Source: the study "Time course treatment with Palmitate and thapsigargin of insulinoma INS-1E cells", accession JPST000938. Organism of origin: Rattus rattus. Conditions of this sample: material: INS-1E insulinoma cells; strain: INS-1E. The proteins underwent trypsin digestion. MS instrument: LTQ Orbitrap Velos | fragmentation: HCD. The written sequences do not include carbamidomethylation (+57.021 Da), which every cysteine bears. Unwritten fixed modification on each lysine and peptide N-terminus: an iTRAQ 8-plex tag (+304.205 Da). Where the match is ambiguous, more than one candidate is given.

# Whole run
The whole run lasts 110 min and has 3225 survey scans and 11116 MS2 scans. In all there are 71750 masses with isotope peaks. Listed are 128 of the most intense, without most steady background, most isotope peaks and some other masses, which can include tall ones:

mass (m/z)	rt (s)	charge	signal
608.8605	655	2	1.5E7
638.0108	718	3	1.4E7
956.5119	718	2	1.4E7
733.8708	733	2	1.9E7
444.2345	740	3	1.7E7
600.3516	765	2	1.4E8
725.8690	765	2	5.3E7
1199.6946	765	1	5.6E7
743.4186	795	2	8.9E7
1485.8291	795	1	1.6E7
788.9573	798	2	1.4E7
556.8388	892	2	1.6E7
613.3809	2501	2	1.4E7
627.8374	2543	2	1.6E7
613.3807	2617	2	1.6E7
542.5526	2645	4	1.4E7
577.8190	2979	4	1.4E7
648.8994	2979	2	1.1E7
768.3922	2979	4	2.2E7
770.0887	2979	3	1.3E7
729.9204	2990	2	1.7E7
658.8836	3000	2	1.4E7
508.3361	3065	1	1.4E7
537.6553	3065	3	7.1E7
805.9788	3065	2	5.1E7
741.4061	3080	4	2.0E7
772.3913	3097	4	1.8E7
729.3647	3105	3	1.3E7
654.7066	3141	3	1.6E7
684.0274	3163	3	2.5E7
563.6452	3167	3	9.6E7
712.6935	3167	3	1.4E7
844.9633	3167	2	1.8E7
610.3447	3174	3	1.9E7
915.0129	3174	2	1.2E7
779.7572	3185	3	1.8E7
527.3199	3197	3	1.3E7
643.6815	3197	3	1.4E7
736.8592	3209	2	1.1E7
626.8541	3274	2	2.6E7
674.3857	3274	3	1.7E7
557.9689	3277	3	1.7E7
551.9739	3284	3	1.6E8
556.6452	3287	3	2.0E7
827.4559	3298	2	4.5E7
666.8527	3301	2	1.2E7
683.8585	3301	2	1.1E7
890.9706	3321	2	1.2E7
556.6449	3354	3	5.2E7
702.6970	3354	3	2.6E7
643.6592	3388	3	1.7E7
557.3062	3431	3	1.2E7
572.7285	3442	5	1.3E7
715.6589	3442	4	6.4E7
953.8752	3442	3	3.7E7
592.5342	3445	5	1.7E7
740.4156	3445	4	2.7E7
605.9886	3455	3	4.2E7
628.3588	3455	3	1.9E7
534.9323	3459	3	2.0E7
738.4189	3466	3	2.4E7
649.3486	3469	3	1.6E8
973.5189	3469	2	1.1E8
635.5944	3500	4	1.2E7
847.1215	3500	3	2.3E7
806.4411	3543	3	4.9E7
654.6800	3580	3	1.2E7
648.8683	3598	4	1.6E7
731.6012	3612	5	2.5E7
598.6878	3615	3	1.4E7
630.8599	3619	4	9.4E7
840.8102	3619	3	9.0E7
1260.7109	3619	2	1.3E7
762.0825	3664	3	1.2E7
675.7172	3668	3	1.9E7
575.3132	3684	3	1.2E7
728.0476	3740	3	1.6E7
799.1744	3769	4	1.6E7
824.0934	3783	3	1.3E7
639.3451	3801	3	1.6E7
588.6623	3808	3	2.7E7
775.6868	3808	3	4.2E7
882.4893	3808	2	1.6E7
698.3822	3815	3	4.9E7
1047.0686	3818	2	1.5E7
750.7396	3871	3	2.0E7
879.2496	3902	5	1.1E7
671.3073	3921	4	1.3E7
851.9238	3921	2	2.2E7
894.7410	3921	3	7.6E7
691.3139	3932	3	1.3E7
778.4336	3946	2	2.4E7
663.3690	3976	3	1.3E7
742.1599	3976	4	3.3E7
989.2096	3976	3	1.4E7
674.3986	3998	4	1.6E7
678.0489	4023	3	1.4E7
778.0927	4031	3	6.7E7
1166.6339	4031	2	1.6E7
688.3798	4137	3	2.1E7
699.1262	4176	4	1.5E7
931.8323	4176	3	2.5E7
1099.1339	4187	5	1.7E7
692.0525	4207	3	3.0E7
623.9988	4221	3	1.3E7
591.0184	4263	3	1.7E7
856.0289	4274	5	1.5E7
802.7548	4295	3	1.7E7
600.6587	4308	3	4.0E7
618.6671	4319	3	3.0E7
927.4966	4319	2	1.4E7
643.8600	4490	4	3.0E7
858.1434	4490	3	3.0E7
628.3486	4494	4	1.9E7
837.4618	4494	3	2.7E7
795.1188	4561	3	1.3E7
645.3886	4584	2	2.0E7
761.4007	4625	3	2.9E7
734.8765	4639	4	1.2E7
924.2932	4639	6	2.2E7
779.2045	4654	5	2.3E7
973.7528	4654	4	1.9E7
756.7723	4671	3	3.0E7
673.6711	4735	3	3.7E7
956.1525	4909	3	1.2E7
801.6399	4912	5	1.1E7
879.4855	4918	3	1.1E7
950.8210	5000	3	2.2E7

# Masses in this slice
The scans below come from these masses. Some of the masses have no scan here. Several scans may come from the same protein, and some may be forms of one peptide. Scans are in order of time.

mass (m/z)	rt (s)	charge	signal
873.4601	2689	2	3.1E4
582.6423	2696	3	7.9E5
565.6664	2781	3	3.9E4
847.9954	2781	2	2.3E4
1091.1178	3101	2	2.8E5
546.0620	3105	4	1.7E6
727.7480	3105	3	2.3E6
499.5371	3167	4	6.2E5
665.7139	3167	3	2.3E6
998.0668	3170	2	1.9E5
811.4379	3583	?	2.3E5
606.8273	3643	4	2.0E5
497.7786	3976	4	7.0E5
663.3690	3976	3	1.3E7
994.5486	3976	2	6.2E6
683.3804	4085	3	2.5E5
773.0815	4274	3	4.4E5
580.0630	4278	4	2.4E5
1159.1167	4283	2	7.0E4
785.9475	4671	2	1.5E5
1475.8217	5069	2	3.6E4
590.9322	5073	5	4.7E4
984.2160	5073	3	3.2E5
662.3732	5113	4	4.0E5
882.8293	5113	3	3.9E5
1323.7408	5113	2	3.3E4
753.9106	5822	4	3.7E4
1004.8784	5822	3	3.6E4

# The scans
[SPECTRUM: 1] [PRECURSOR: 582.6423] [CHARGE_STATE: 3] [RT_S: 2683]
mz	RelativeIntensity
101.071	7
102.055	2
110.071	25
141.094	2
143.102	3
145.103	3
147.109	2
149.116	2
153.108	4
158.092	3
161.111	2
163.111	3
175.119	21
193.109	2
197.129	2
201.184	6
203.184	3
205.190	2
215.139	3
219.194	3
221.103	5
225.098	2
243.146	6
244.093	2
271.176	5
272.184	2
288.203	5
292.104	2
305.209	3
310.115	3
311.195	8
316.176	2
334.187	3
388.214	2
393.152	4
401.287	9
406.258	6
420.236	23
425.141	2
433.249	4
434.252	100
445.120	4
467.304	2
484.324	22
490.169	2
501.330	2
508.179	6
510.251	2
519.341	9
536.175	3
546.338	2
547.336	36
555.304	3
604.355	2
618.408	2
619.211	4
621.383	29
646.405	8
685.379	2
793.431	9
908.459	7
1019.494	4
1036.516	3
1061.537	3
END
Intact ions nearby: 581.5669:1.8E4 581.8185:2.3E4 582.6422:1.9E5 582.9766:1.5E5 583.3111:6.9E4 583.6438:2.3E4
Candidates, best first:
1. EIVQDGDHM[Oxidation]IIR (99%)
Identified fragments:
  175.119 y1
  288.203 y2
  401.287 y3
  685.379 y5
  434.252 b1
  547.336 b2
  646.405 b3
  1061.537 b7
  158.092 y1-NH3
  271.176 y2-NH3
  484.324 y4-CH4SO
  621.383 y5-CH4SO
  793.431 y7-CH4SO
  908.459 y8-CH4SO
  1036.516 y9-CH4SO
  406.258 a1
  519.341 a2
  618.408 a3
  244.093 QD internal
  310.115 GDH internal
  425.141 DGDH internal
  101.071 immonium Q
  102.055 immonium E
  110.071 immonium H
  305.209 intact tag
  272.184 y2-NH3+i

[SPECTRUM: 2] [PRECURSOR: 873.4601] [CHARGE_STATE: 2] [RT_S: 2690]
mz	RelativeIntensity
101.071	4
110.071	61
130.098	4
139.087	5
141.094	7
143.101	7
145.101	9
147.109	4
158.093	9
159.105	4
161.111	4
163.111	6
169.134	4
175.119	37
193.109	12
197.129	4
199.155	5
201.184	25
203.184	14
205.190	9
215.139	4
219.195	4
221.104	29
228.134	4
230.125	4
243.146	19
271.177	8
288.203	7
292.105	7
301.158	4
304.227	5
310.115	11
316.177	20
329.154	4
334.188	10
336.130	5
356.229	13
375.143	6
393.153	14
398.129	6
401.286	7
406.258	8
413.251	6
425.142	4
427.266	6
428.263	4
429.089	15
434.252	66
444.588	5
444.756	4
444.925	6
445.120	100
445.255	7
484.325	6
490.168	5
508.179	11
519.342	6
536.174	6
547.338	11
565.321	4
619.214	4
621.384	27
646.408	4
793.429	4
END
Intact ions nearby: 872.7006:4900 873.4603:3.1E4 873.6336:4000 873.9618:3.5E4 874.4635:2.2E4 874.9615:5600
The same neutral mass as scan 1, at another charge and at about the same time. Shared peaks include that scan's b1, b2, b3, y1, y2 and y3.
Candidates, best first:
1. EIVQDGDHM[Oxidation]IIR (99%)
Identified fragments:
  175.119 y1
  288.203 y2
  401.286 y3
  434.252 b1
  547.338 b2
  646.408 b3
  158.093 y1-NH3
  271.177 y2-NH3
  484.325 y4-CH4SO
  621.384 y5-CH4SO
  793.429 y7-CH4SO
  406.258 a1
  519.342 a2
  310.115 GDH internal
  425.142 DGDH internal
  101.071 immonium Q
  110.071 immonium H

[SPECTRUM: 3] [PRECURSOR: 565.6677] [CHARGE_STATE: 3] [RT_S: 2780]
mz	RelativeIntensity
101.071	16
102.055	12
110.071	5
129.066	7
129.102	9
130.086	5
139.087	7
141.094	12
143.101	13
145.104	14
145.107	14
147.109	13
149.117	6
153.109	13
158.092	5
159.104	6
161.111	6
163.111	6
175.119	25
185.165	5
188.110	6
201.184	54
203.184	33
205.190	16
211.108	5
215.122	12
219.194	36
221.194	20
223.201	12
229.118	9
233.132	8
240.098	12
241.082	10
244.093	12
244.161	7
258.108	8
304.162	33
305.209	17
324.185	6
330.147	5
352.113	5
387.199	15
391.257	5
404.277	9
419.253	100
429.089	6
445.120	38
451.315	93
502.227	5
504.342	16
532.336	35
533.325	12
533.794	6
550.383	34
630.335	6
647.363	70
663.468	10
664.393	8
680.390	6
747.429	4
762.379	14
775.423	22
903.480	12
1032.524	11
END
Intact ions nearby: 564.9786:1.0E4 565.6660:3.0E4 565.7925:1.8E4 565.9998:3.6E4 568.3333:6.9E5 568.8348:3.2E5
Candidates, best first:
1. NLDQQELVK (99%)
Identified fragments:
  451.315 y1
  550.383 y2
  663.468 y3
  419.253 b1
  532.336 b2
  647.363 b3
  775.423 b4
  903.480 b5
  1032.524 b6
  630.335 b3-NH3
  391.257 a1
  504.342 a2
  747.429 a4
  101.071 immonium Q
  102.055 immonium E
  305.209 intact tag

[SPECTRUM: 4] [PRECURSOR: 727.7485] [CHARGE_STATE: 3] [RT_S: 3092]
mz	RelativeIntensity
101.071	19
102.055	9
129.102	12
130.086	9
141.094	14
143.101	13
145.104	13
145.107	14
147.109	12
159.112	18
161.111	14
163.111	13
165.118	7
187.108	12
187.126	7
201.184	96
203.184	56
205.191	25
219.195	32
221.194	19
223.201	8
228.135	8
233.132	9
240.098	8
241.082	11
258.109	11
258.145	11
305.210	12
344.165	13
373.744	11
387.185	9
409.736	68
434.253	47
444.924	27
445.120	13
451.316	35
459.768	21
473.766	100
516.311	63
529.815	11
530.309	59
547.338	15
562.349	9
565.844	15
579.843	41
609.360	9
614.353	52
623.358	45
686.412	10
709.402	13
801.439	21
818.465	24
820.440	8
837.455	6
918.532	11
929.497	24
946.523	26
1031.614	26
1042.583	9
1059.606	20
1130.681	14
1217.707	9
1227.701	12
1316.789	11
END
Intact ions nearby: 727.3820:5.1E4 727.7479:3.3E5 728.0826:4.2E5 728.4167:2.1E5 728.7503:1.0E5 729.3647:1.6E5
Candidates, best first:
1. ELRDQIVSVQEEK (99%)
Identified fragments:
  451.316 y1
  709.402 y3
  837.455 y4
  434.253 b1
  547.338 b2
  818.465 b4
  409.736 b4^2
  946.523 b5
  473.766 b5^2
  1059.606 b6
  530.309 b6^2
  579.843 b7^2
  623.358 b8^2
  801.439 b11^2
  562.349 y2-H2O
  820.440 y4-NH3
  1217.707 y8-H2O
  609.360 y8-H2O^2
  686.412 b3-NH3
  929.497 b5-NH3
  1042.583 b6-NH3
  1227.701 b8-H2O
  614.353 b8-H2O^2
  918.532 a5
  1031.614 a6
  159.112 VS-CO internal
  187.108 VS internal
  228.135 VQ internal
  240.098 QE-H2O internal
  258.109 QE internal
  101.071 immonium Q
  102.055 immonium E
  305.210 intact tag

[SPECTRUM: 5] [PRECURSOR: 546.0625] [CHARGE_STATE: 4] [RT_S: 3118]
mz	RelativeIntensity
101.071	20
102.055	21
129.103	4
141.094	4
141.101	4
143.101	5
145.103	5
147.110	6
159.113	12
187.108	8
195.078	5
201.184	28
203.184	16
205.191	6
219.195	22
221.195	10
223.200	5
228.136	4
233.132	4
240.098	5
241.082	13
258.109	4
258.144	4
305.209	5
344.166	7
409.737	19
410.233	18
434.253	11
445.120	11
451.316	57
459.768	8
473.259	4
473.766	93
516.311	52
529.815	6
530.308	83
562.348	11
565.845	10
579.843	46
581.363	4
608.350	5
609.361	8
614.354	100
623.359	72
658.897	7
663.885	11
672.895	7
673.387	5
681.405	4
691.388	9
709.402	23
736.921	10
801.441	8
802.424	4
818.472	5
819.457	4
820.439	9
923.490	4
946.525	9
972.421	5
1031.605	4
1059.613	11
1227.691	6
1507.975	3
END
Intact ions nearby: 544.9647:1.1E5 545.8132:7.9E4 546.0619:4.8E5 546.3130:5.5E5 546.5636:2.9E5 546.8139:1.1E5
Same neutral mass as scan 4, at another charge and at about the same time. Shared peaks include that scan's b5^2, b6, b6^2, b7^2, b8^2, b11^2, y1 and y3.
Candidates, best first:
1. ELRDQIVSVQEEK (99%)
Identified fragments:
  451.316 y1
  709.402 y3
  434.253 b1
  818.472 b4
  409.737 b4^2
  946.525 b5
  473.766 b5^2
  1059.613 b6
  530.308 b6^2
  579.843 b7^2
  623.359 b8^2
  672.895 b9^2
  736.921 b10^2
  801.441 b11^2
  562.348 y2-H2O
  691.388 y3-H2O
  819.457 y4-H2O
  820.439 y4-NH3
  410.233 y4-H2O^2
  459.768 y5-H2O^2
  609.361 y8-H2O^2
  673.387 y9-H2O^2
  1227.691 b8-H2O
  614.354 b8-H2O^2
  663.885 b9-H2O^2
  1031.605 a6
  159.113 VS-CO internal
  187.108 VS internal
  228.136 VQ internal
  240.098 QE-H2O internal
  258.109 QE internal
  101.071 immonium Q
  102.055 immonium E
  305.209 intact tag

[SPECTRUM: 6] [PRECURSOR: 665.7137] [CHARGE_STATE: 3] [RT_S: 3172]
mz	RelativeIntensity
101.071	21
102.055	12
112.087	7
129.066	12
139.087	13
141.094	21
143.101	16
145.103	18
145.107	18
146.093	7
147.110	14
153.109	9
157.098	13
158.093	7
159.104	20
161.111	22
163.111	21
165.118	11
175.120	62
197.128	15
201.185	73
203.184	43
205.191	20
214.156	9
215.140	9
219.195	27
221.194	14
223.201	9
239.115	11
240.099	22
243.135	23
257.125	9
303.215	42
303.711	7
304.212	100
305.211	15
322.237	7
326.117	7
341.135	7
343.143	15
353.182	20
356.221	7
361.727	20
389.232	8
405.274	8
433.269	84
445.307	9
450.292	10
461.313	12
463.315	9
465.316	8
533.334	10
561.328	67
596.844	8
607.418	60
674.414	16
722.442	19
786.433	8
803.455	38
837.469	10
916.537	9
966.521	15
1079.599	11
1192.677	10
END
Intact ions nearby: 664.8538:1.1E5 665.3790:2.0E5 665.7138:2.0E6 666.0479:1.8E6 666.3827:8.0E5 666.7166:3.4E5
Candidates, best first:
1. QQLELLEDDKR (99%)
Identified fragments:
  175.120 y1
  607.418 y2
  304.212 y2^2
  722.442 y3
  361.727 y3^2
  837.469 y4
  966.521 y5
  1079.599 y6
  1192.677 y7
  596.844 y7^2
  433.269 b1
  561.328 b2
  674.414 b3
  803.455 b4
  916.537 b5
  158.093 y1-NH3
  786.433 b4-NH3
  405.274 a1
  533.334 a2
  215.140 LE-CO internal
  243.135 LE internal
  356.221 LEL internal
  101.071 immonium Q
  102.055 immonium E
  112.087 immonium R-NH3
  305.211 intact tag

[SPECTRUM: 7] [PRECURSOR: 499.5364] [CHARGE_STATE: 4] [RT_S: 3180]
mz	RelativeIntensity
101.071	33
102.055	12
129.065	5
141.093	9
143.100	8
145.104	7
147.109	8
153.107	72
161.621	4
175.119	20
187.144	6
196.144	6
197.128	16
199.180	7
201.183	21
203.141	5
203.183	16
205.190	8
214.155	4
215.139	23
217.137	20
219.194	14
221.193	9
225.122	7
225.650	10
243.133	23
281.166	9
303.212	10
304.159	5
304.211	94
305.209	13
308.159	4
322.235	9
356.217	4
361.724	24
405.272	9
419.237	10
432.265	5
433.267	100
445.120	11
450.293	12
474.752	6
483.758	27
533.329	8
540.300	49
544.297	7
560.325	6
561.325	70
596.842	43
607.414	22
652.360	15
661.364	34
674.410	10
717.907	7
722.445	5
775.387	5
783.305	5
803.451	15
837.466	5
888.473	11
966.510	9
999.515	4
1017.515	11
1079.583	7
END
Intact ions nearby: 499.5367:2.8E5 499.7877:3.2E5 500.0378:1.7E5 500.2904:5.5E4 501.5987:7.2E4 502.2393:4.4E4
The same neutral mass as scan 6, in a different charge state and at about the same time. The peaks in common include scan 6's y2, y2^2, y3, y3^2, y4, y5, y6 and y7^2.
Candidates, best first:
1. QQLELLEDDKR (99%)
Identified fragments:
  175.119 y1
  607.414 y2
  304.211 y2^2
  203.141 y2^3
  722.445 y3
  361.724 y3^2
  837.466 y4
  419.237 y4^2
  966.510 y5
  483.758 y5^2
  1079.583 y6
  540.300 y6^2
  596.842 y7^2
  661.364 y8^2
  717.907 y9^2
  433.267 b1
  561.325 b2
  674.410 b3
  803.451 b4
  474.752 y5-H2O^2
  652.360 y8-H2O^2
  544.297 b2-NH3
  405.272 a1
  533.329 a2
  215.139 LE-CO internal
  225.122 LE-H2O internal
  243.133 LE internal
  356.217 LEL internal
  101.071 immonium Q
  102.055 immonium E
  305.209 intact tag

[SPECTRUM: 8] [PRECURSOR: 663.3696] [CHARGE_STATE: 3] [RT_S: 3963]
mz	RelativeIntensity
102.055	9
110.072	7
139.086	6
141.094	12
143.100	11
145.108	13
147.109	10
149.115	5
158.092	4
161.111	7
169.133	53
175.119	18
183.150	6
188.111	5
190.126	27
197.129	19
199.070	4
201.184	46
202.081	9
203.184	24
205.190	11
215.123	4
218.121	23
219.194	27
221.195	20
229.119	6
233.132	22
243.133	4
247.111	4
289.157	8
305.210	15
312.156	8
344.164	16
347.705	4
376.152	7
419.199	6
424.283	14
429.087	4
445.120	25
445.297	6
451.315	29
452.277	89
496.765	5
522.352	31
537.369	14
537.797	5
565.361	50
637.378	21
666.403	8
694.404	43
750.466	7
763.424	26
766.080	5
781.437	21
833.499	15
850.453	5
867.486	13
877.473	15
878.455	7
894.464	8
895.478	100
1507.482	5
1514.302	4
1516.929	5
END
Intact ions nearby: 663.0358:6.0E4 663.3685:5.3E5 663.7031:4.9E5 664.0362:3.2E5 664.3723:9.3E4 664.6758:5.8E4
Candidates, best first:
1. FLESNPVM[Oxidation]IDAK (99%)
Identified fragments:
  451.315 y1
  522.352 y2
  637.378 y3
  750.466 y4
  452.277 b1
  565.361 b2
  694.404 b3
  781.437 b4
  895.478 b5
  833.499 y5-CH4SO
  763.424 b4-H2O
  877.473 b5-H2O
  878.455 b5-NH3
  424.283 a1
  537.369 a2
  666.403 a3
  867.486 a5
  169.133 PV-CO internal
  197.129 PV internal
  202.081 SN internal
  229.119 ID internal
  243.133 LE internal
  247.111 VM[Oxidation] internal
  344.164 PVM[Oxidation] internal
  376.152 M[Oxidation]ID internal
  102.055 immonium E
  305.210 intact tag

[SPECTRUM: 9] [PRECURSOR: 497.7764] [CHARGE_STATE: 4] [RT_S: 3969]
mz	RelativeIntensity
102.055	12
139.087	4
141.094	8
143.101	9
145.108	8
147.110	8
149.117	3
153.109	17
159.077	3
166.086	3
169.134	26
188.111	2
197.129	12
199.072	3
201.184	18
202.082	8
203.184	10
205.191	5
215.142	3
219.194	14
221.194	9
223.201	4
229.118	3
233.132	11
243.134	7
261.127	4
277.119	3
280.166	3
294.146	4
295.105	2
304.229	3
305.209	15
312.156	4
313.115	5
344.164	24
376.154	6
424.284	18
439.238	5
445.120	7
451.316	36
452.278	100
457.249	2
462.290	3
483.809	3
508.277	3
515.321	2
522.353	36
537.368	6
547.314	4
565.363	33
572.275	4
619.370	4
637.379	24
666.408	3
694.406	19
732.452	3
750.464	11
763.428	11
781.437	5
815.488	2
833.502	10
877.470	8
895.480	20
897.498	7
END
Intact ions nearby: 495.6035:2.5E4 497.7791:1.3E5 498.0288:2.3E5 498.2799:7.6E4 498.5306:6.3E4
Same neutral mass as scan 8, at another charge and at about the same time. Recurring here: that scan's b2, b3, b4, b5, y1, y2, y3 and y4.
Candidates, best first:
1. FLESNPVM[Oxidation]IDAK (99%)
Identified fragments:
  451.316 y1
  522.353 y2
  637.379 y3
  750.464 y4
  897.498 y5
  547.314 y7^2
  452.278 b1
  565.363 b2
  694.406 b3
  781.437 b4
  895.480 b5
  619.370 y3-H2O
  732.452 y4-H2O
  833.502 y5-CH4SO
  515.321 y7-CH4SO^2
  763.428 b4-H2O
  877.470 b5-H2O
  424.284 a1
  537.368 a2
  666.408 a3
  169.134 PV-CO internal
  197.129 PV internal
  202.082 SN internal
  215.142 LE-CO internal
  229.118 ID internal
  233.132 M[Oxidation]I-CO internal
  243.134 LE internal
  261.127 M[Oxidation]I internal
  344.164 PVM[Oxidation] internal
  376.154 M[Oxidation]ID internal
  457.249 PVM[Oxidation]I internal
  572.275 PVM[Oxidation]ID internal
  102.055 immonium E
  305.209 intact tag

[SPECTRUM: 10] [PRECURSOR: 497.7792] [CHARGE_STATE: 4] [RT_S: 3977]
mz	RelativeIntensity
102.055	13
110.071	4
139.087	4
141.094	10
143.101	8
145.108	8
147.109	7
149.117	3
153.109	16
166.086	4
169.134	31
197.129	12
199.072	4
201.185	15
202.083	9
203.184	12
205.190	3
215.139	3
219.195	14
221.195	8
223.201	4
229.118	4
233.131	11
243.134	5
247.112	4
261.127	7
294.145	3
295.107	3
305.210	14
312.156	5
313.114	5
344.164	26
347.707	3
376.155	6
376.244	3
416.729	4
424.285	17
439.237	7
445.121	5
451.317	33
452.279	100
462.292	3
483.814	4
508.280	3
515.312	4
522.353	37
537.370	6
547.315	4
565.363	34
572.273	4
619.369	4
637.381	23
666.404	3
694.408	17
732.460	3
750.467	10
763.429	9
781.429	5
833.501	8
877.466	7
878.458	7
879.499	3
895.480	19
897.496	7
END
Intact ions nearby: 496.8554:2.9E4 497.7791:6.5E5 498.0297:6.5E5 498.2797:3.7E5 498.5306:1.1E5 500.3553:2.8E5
Same neutral mass as scan 8, at another charge and at about the same time. Recurring here: that scan's b2, b3, b4, b5, y1, y2, y3 and y4.
Candidates, best first:
1. FLESNPVM[Oxidation]IDAK (99%)
Identified fragments:
  451.317 y1
  522.353 y2
  637.381 y3
  750.467 y4
  897.496 y5
  547.315 y7^2
  452.279 b1
  565.363 b2
  694.408 b3
  781.429 b4
  895.480 b5
  619.369 y3-H2O
  732.460 y4-H2O
  833.501 y5-CH4SO
  879.499 y5-H2O
  515.312 y7-CH4SO^2
  763.429 b4-H2O
  877.466 b5-H2O
  878.458 b5-NH3
  424.285 a1
  537.370 a2
  666.404 a3
  169.134 PV-CO internal
  197.129 PV internal
  202.083 SN internal
  215.139 LE-CO internal
  229.118 ID internal
  233.131 M[Oxidation]I-CO internal
  243.134 LE internal
  247.112 VM[Oxidation] internal
  261.127 M[Oxidation]I internal
  344.164 PVM[Oxidation] internal
  376.155 M[Oxidation]ID internal
  572.273 PVM[Oxidation]ID internal
  102.055 immonium E
  305.210 intact tag

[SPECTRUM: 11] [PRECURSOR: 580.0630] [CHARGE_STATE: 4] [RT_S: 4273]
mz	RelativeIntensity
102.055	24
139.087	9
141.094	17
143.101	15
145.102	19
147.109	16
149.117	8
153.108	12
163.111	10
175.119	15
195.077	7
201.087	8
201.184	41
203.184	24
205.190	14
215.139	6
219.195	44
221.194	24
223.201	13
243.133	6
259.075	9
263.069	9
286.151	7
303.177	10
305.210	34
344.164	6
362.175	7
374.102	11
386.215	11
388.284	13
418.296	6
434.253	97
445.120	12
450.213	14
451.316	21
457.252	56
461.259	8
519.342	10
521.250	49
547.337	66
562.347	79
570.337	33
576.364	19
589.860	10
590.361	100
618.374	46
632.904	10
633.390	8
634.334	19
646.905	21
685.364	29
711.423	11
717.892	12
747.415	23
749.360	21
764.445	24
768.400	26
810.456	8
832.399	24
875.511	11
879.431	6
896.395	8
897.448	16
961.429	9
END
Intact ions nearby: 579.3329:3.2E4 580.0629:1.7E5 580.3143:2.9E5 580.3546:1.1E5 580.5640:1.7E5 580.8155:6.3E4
Candidates, best first:
1. ELAEKLEM[Oxidation]DLAM[Oxidation]QR (99%)
Identified fragments:
  175.119 y1
  303.177 y2
  450.213 y3
  521.250 y4
  634.334 y5
  749.360 y6
  896.395 y7
  434.253 b1
  547.337 b2
  618.374 b3
  747.415 b4
  590.361 b5^2
  646.905 b6^2
  711.423 b7^2
  286.151 y2-NH3
  386.215 y3-CH4SO
  457.252 y4-CH4SO
  570.337 y5-CH4SO
  685.364 y6-CH4SO
  832.399 y7-CH4SO
  961.429 y8-CH4SO
  519.342 a2
  633.390 AEK internal
  102.055 immonium E
  305.210 intact tag

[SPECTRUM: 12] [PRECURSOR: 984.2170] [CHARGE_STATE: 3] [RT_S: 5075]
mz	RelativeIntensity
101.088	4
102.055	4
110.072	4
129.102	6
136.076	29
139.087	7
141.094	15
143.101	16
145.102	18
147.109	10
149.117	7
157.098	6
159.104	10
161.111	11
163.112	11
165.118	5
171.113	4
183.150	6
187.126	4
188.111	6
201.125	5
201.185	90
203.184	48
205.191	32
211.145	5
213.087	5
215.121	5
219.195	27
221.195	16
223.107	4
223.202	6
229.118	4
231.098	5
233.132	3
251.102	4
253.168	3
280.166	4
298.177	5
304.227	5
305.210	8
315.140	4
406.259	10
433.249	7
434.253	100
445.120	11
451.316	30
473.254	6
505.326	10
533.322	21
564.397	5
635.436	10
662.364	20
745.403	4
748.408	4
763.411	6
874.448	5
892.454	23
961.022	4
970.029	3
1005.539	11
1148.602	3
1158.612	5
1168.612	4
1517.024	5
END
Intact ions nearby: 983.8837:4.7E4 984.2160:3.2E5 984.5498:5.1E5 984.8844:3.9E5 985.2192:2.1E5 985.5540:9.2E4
Candidates, best first:
1. EVETEIYGLRFPLSYVDALK (99%)
Identified fragments:
  451.316 y1
  564.397 y2
  635.436 y3
  434.253 b1
  533.322 b2
  662.364 b3
  763.411 b4
  892.454 b5
  1005.539 b6
  1168.612 b7
  970.029 b14^2
  1158.612 b17^2
  745.403 b4-H2O
  874.448 b5-H2O
  961.022 b14-H2O^2
  406.259 a1
  505.326 a2
  280.166 PLS-H2O internal
  298.177 PLS internal
  102.055 immonium E
  136.076 immonium Y
  305.210 intact tag

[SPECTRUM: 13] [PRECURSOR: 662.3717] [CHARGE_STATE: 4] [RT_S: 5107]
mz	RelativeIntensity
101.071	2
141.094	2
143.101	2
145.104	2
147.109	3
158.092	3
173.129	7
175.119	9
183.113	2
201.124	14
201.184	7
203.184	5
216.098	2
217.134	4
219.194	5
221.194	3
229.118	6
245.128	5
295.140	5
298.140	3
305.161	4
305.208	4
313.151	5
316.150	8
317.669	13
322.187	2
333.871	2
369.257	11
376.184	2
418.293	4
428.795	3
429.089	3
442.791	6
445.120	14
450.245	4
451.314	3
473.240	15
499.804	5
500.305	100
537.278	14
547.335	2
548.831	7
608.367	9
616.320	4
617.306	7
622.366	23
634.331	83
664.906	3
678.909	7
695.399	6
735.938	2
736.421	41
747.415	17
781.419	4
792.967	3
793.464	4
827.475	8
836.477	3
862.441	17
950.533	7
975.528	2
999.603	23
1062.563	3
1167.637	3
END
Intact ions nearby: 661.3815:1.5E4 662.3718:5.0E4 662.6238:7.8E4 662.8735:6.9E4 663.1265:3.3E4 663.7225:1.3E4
Candidates, best first:
1. KFDPFLDLSLDIPSQFR (99%)
Identified fragments:
  175.119 y1
  322.187 y2
  450.245 y3
  537.278 y4
  634.331 y5
  317.669 y5^2
  747.415 y6
  862.441 y7
  975.528 y8
  1062.563 y9
  369.257 b1^2
  442.791 b2^2
  999.603 b3
  500.305 b3^2
  548.831 b4^2
  622.366 b5^2
  678.909 b6^2
  736.421 b7^2
  792.967 b8^2
  836.477 b9^2
  950.533 b11^2
  158.092 y1-NH3
  305.161 y2-NH3
  616.320 y5-H2O
  617.306 y5-NH3
  827.475 b9-H2O^2
  173.129 LS-CO internal
  183.113 LS-H2O internal
  201.124 LS internal
  216.098 SQ internal
  217.134 PF-CO internal
  229.118 LD internal
  245.128 PF internal
  295.140 PSQ-H2O internal
  298.140 DLS-H2O internal
  313.151 PSQ internal
  316.150 DLS internal
  376.184 FLD internal
  473.240 DPFL internal
  101.071 immonium Q
  305.208 intact tag
  793.464 b8^2+i

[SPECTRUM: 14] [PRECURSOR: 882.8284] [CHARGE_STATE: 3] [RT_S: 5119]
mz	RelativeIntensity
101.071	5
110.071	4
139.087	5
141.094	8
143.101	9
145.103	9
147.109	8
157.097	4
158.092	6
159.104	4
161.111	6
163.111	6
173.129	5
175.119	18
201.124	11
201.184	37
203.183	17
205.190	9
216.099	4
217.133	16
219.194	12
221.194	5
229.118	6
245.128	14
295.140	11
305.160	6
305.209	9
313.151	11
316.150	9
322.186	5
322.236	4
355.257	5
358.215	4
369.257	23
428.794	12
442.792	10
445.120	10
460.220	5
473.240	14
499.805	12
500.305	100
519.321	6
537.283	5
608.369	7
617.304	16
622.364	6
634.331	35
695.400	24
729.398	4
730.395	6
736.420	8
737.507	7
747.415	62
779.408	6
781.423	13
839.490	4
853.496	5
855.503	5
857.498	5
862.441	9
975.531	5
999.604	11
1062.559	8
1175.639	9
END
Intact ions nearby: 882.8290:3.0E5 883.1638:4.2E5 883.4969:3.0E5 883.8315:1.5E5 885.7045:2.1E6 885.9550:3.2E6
The same neutral mass as scan 13, in a different charge state and at about the same time. Shared peaks include scan 13's y1, y2, y4, y5, y6, y7, y8 and y9.
Candidates, best first:
1. KFDPFLDLSLDIPSQFR (99%)
Identified fragments:
  175.119 y1
  322.186 y2
  537.283 y4
  634.331 y5
  747.415 y6
  862.441 y7
  975.531 y8
  1062.559 y9
  1175.639 y10
  737.507 b1
  369.257 b1^2
  442.792 b2^2
  999.604 b3
  500.305 b3^2
  622.364 b5^2
  736.420 b7^2
  158.092 y1-NH3
  305.160 y2-NH3
  617.304 y5-NH3
  729.398 y6-H2O
  730.395 y6-NH3
  173.129 LS-CO internal
  201.124 LS internal
  216.099 SQ internal
  217.133 PF-CO internal
  229.118 LD internal
  245.128 PF internal
  295.140 PSQ-H2O internal
  313.151 PSQ internal
  316.150 DLS internal
  358.215 PFL internal
  460.220 PSQF internal
  473.240 DPFL internal
  101.071 immonium Q
  305.209 intact tag

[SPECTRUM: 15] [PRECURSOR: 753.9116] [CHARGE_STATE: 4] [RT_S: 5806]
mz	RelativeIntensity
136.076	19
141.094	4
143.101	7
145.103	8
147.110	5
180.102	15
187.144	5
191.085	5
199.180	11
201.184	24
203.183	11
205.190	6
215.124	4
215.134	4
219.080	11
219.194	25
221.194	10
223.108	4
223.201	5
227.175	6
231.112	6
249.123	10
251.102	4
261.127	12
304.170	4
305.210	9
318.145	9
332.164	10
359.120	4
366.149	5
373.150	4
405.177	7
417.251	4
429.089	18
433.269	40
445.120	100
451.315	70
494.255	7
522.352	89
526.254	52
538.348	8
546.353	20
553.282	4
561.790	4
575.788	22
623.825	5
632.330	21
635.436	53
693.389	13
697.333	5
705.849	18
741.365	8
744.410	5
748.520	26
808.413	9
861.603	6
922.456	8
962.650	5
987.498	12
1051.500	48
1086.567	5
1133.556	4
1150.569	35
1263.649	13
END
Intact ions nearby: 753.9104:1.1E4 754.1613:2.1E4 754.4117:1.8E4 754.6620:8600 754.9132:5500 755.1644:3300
Candidates, best first:
1. QLM[Oxidation]DNEVLM[Oxidation]AFTSYATIILAK (99%)
Identified fragments:
  451.315 y1
  522.352 y2
  635.436 y3
  748.520 y4
  861.603 y5
  962.650 y6
  433.269 b1
  546.353 b2
  693.389 b3
  808.413 b4
  922.456 b5
  1051.500 b6
  1150.569 b7
  1263.649 b8
  744.410 b4-CH4SO
  987.498 b6-CH4SO
  1086.567 b7-CH4SO
  187.144 TI-CO internal
  191.085 M[Oxidation]A-CO internal
  199.180 II-CO internal
  215.134 TI internal
  219.080 M[Oxidation]A internal
  223.108 SY-CO internal
  227.175 II internal
  231.112 FT-H2O internal
  249.123 FT internal
  251.102 SY internal
  261.127 LM[Oxidation] internal
  332.164 LM[Oxidation]A internal
  359.120 DNE internal
  366.149 M[Oxidation]AF internal
  136.076 immonium Y
  305.210 intact tag

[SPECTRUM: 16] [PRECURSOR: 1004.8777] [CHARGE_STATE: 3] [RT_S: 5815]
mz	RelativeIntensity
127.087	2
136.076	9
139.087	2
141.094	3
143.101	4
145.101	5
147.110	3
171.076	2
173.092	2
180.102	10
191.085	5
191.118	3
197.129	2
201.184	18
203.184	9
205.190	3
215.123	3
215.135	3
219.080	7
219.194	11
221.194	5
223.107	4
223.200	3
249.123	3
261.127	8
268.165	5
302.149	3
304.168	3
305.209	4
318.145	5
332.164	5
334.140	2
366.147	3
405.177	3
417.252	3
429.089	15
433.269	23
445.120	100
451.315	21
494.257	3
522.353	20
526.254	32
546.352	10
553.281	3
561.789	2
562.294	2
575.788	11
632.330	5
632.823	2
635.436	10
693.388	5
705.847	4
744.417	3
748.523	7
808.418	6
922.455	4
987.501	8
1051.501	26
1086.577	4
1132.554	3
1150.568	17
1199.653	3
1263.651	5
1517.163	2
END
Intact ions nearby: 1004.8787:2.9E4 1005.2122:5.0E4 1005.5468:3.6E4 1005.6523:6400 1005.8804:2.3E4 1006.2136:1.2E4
The same neutral mass as scan 15, at another charge and at about the same time. Recurring here: scan 15's b5, b6, b7, b8, y1, y2, y3 and y4.
Candidates, best first:
1. QLM[Oxidation]DNEVLM[Oxidation]AFTSYATIILAK (99%)
Identified fragments:
  451.315 y1
  522.353 y2
  635.436 y3
  748.523 y4
  433.269 b1
  546.352 b2
  693.388 b3
  808.418 b4
  922.455 b5
  1051.501 b6
  1150.568 b7
  1263.651 b8
  744.417 b4-CH4SO
  987.501 b6-CH4SO
  1086.577 b7-CH4SO
  1132.554 b7-H2O
  1199.653 b8-CH4SO
  332.164 LM[Oxidation]A internal
  366.147 M[Oxidation]AF internal
  136.076 immonium Y
  305.209 intact tag

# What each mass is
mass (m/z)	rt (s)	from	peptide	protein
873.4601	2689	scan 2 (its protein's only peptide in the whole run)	EIVQDGDHM[Oxidation]IIR	Rbp1 (rests on one peptide)
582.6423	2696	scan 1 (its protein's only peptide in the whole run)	EIVQDGDHM[Oxidation]IIR	Rbp1 (rests on one peptide)
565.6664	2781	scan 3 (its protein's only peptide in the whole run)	NLDQQELVK	Rnf166 (rests on one peptide)
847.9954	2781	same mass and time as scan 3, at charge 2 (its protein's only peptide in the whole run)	NLDQQELVK	Rnf166 (rests on one peptide)
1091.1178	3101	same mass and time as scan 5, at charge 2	ELRDQIVSVQEEK	Shtn1
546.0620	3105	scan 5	ELRDQIVSVQEEK	Shtn1
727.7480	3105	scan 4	ELRDQIVSVQEEK	Shtn1
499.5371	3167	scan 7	QQLELLEDDKR	Shtn1
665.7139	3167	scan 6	QQLELLEDDKR	Shtn1
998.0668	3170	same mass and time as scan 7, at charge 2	QQLELLEDDKR	Shtn1
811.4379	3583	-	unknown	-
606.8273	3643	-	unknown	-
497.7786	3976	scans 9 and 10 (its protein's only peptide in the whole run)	FLESNPVM[Oxidation]IDAK	Dnmt3a (rests on one peptide)
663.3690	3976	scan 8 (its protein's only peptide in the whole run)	FLESNPVM[Oxidation]IDAK	Dnmt3a (rests on one peptide)
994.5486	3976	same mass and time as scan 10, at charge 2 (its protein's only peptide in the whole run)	FLESNPVM[Oxidation]IDAK	Dnmt3a (rests on one peptide)
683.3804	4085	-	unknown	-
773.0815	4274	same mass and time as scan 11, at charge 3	ELAEKLEM[Oxidation]DLAM[Oxidation]QR	Trim21
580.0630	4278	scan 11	ELAEKLEM[Oxidation]DLAM[Oxidation]QR	Trim21
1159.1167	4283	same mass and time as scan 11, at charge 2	ELAEKLEM[Oxidation]DLAM[Oxidation]QR	Trim21
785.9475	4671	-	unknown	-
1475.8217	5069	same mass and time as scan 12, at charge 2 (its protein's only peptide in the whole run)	EVETEIYGLRFPLSYVDALK	Riox2 (rests on one peptide)
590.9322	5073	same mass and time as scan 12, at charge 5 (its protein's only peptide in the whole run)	EVETEIYGLRFPLSYVDALK	Riox2 (rests on one peptide)
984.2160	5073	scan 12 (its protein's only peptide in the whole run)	EVETEIYGLRFPLSYVDALK	Riox2 (rests on one peptide)
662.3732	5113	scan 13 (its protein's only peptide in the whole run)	KFDPFLDLSLDIPSQFR	Usp3 (rests on one peptide)
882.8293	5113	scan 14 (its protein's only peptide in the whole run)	KFDPFLDLSLDIPSQFR	Usp3 (rests on one peptide)
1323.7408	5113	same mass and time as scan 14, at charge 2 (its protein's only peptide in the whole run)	KFDPFLDLSLDIPSQFR	Usp3 (rests on one peptide)
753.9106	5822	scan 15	QLM[Oxidation]DNEVLM[Oxidation]AFTSYATIILAK	Mgst1
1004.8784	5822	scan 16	QLM[Oxidation]DNEVLM[Oxidation]AFTSYATIILAK	Mgst1

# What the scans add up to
- Scans 4, 5, 6 and 7: 2 peptides of Shootin-1 (Shtn1, A0MZ67, Rattus norvegicus). These scans cover residues 146-158 and 308-318 of its 633 residues.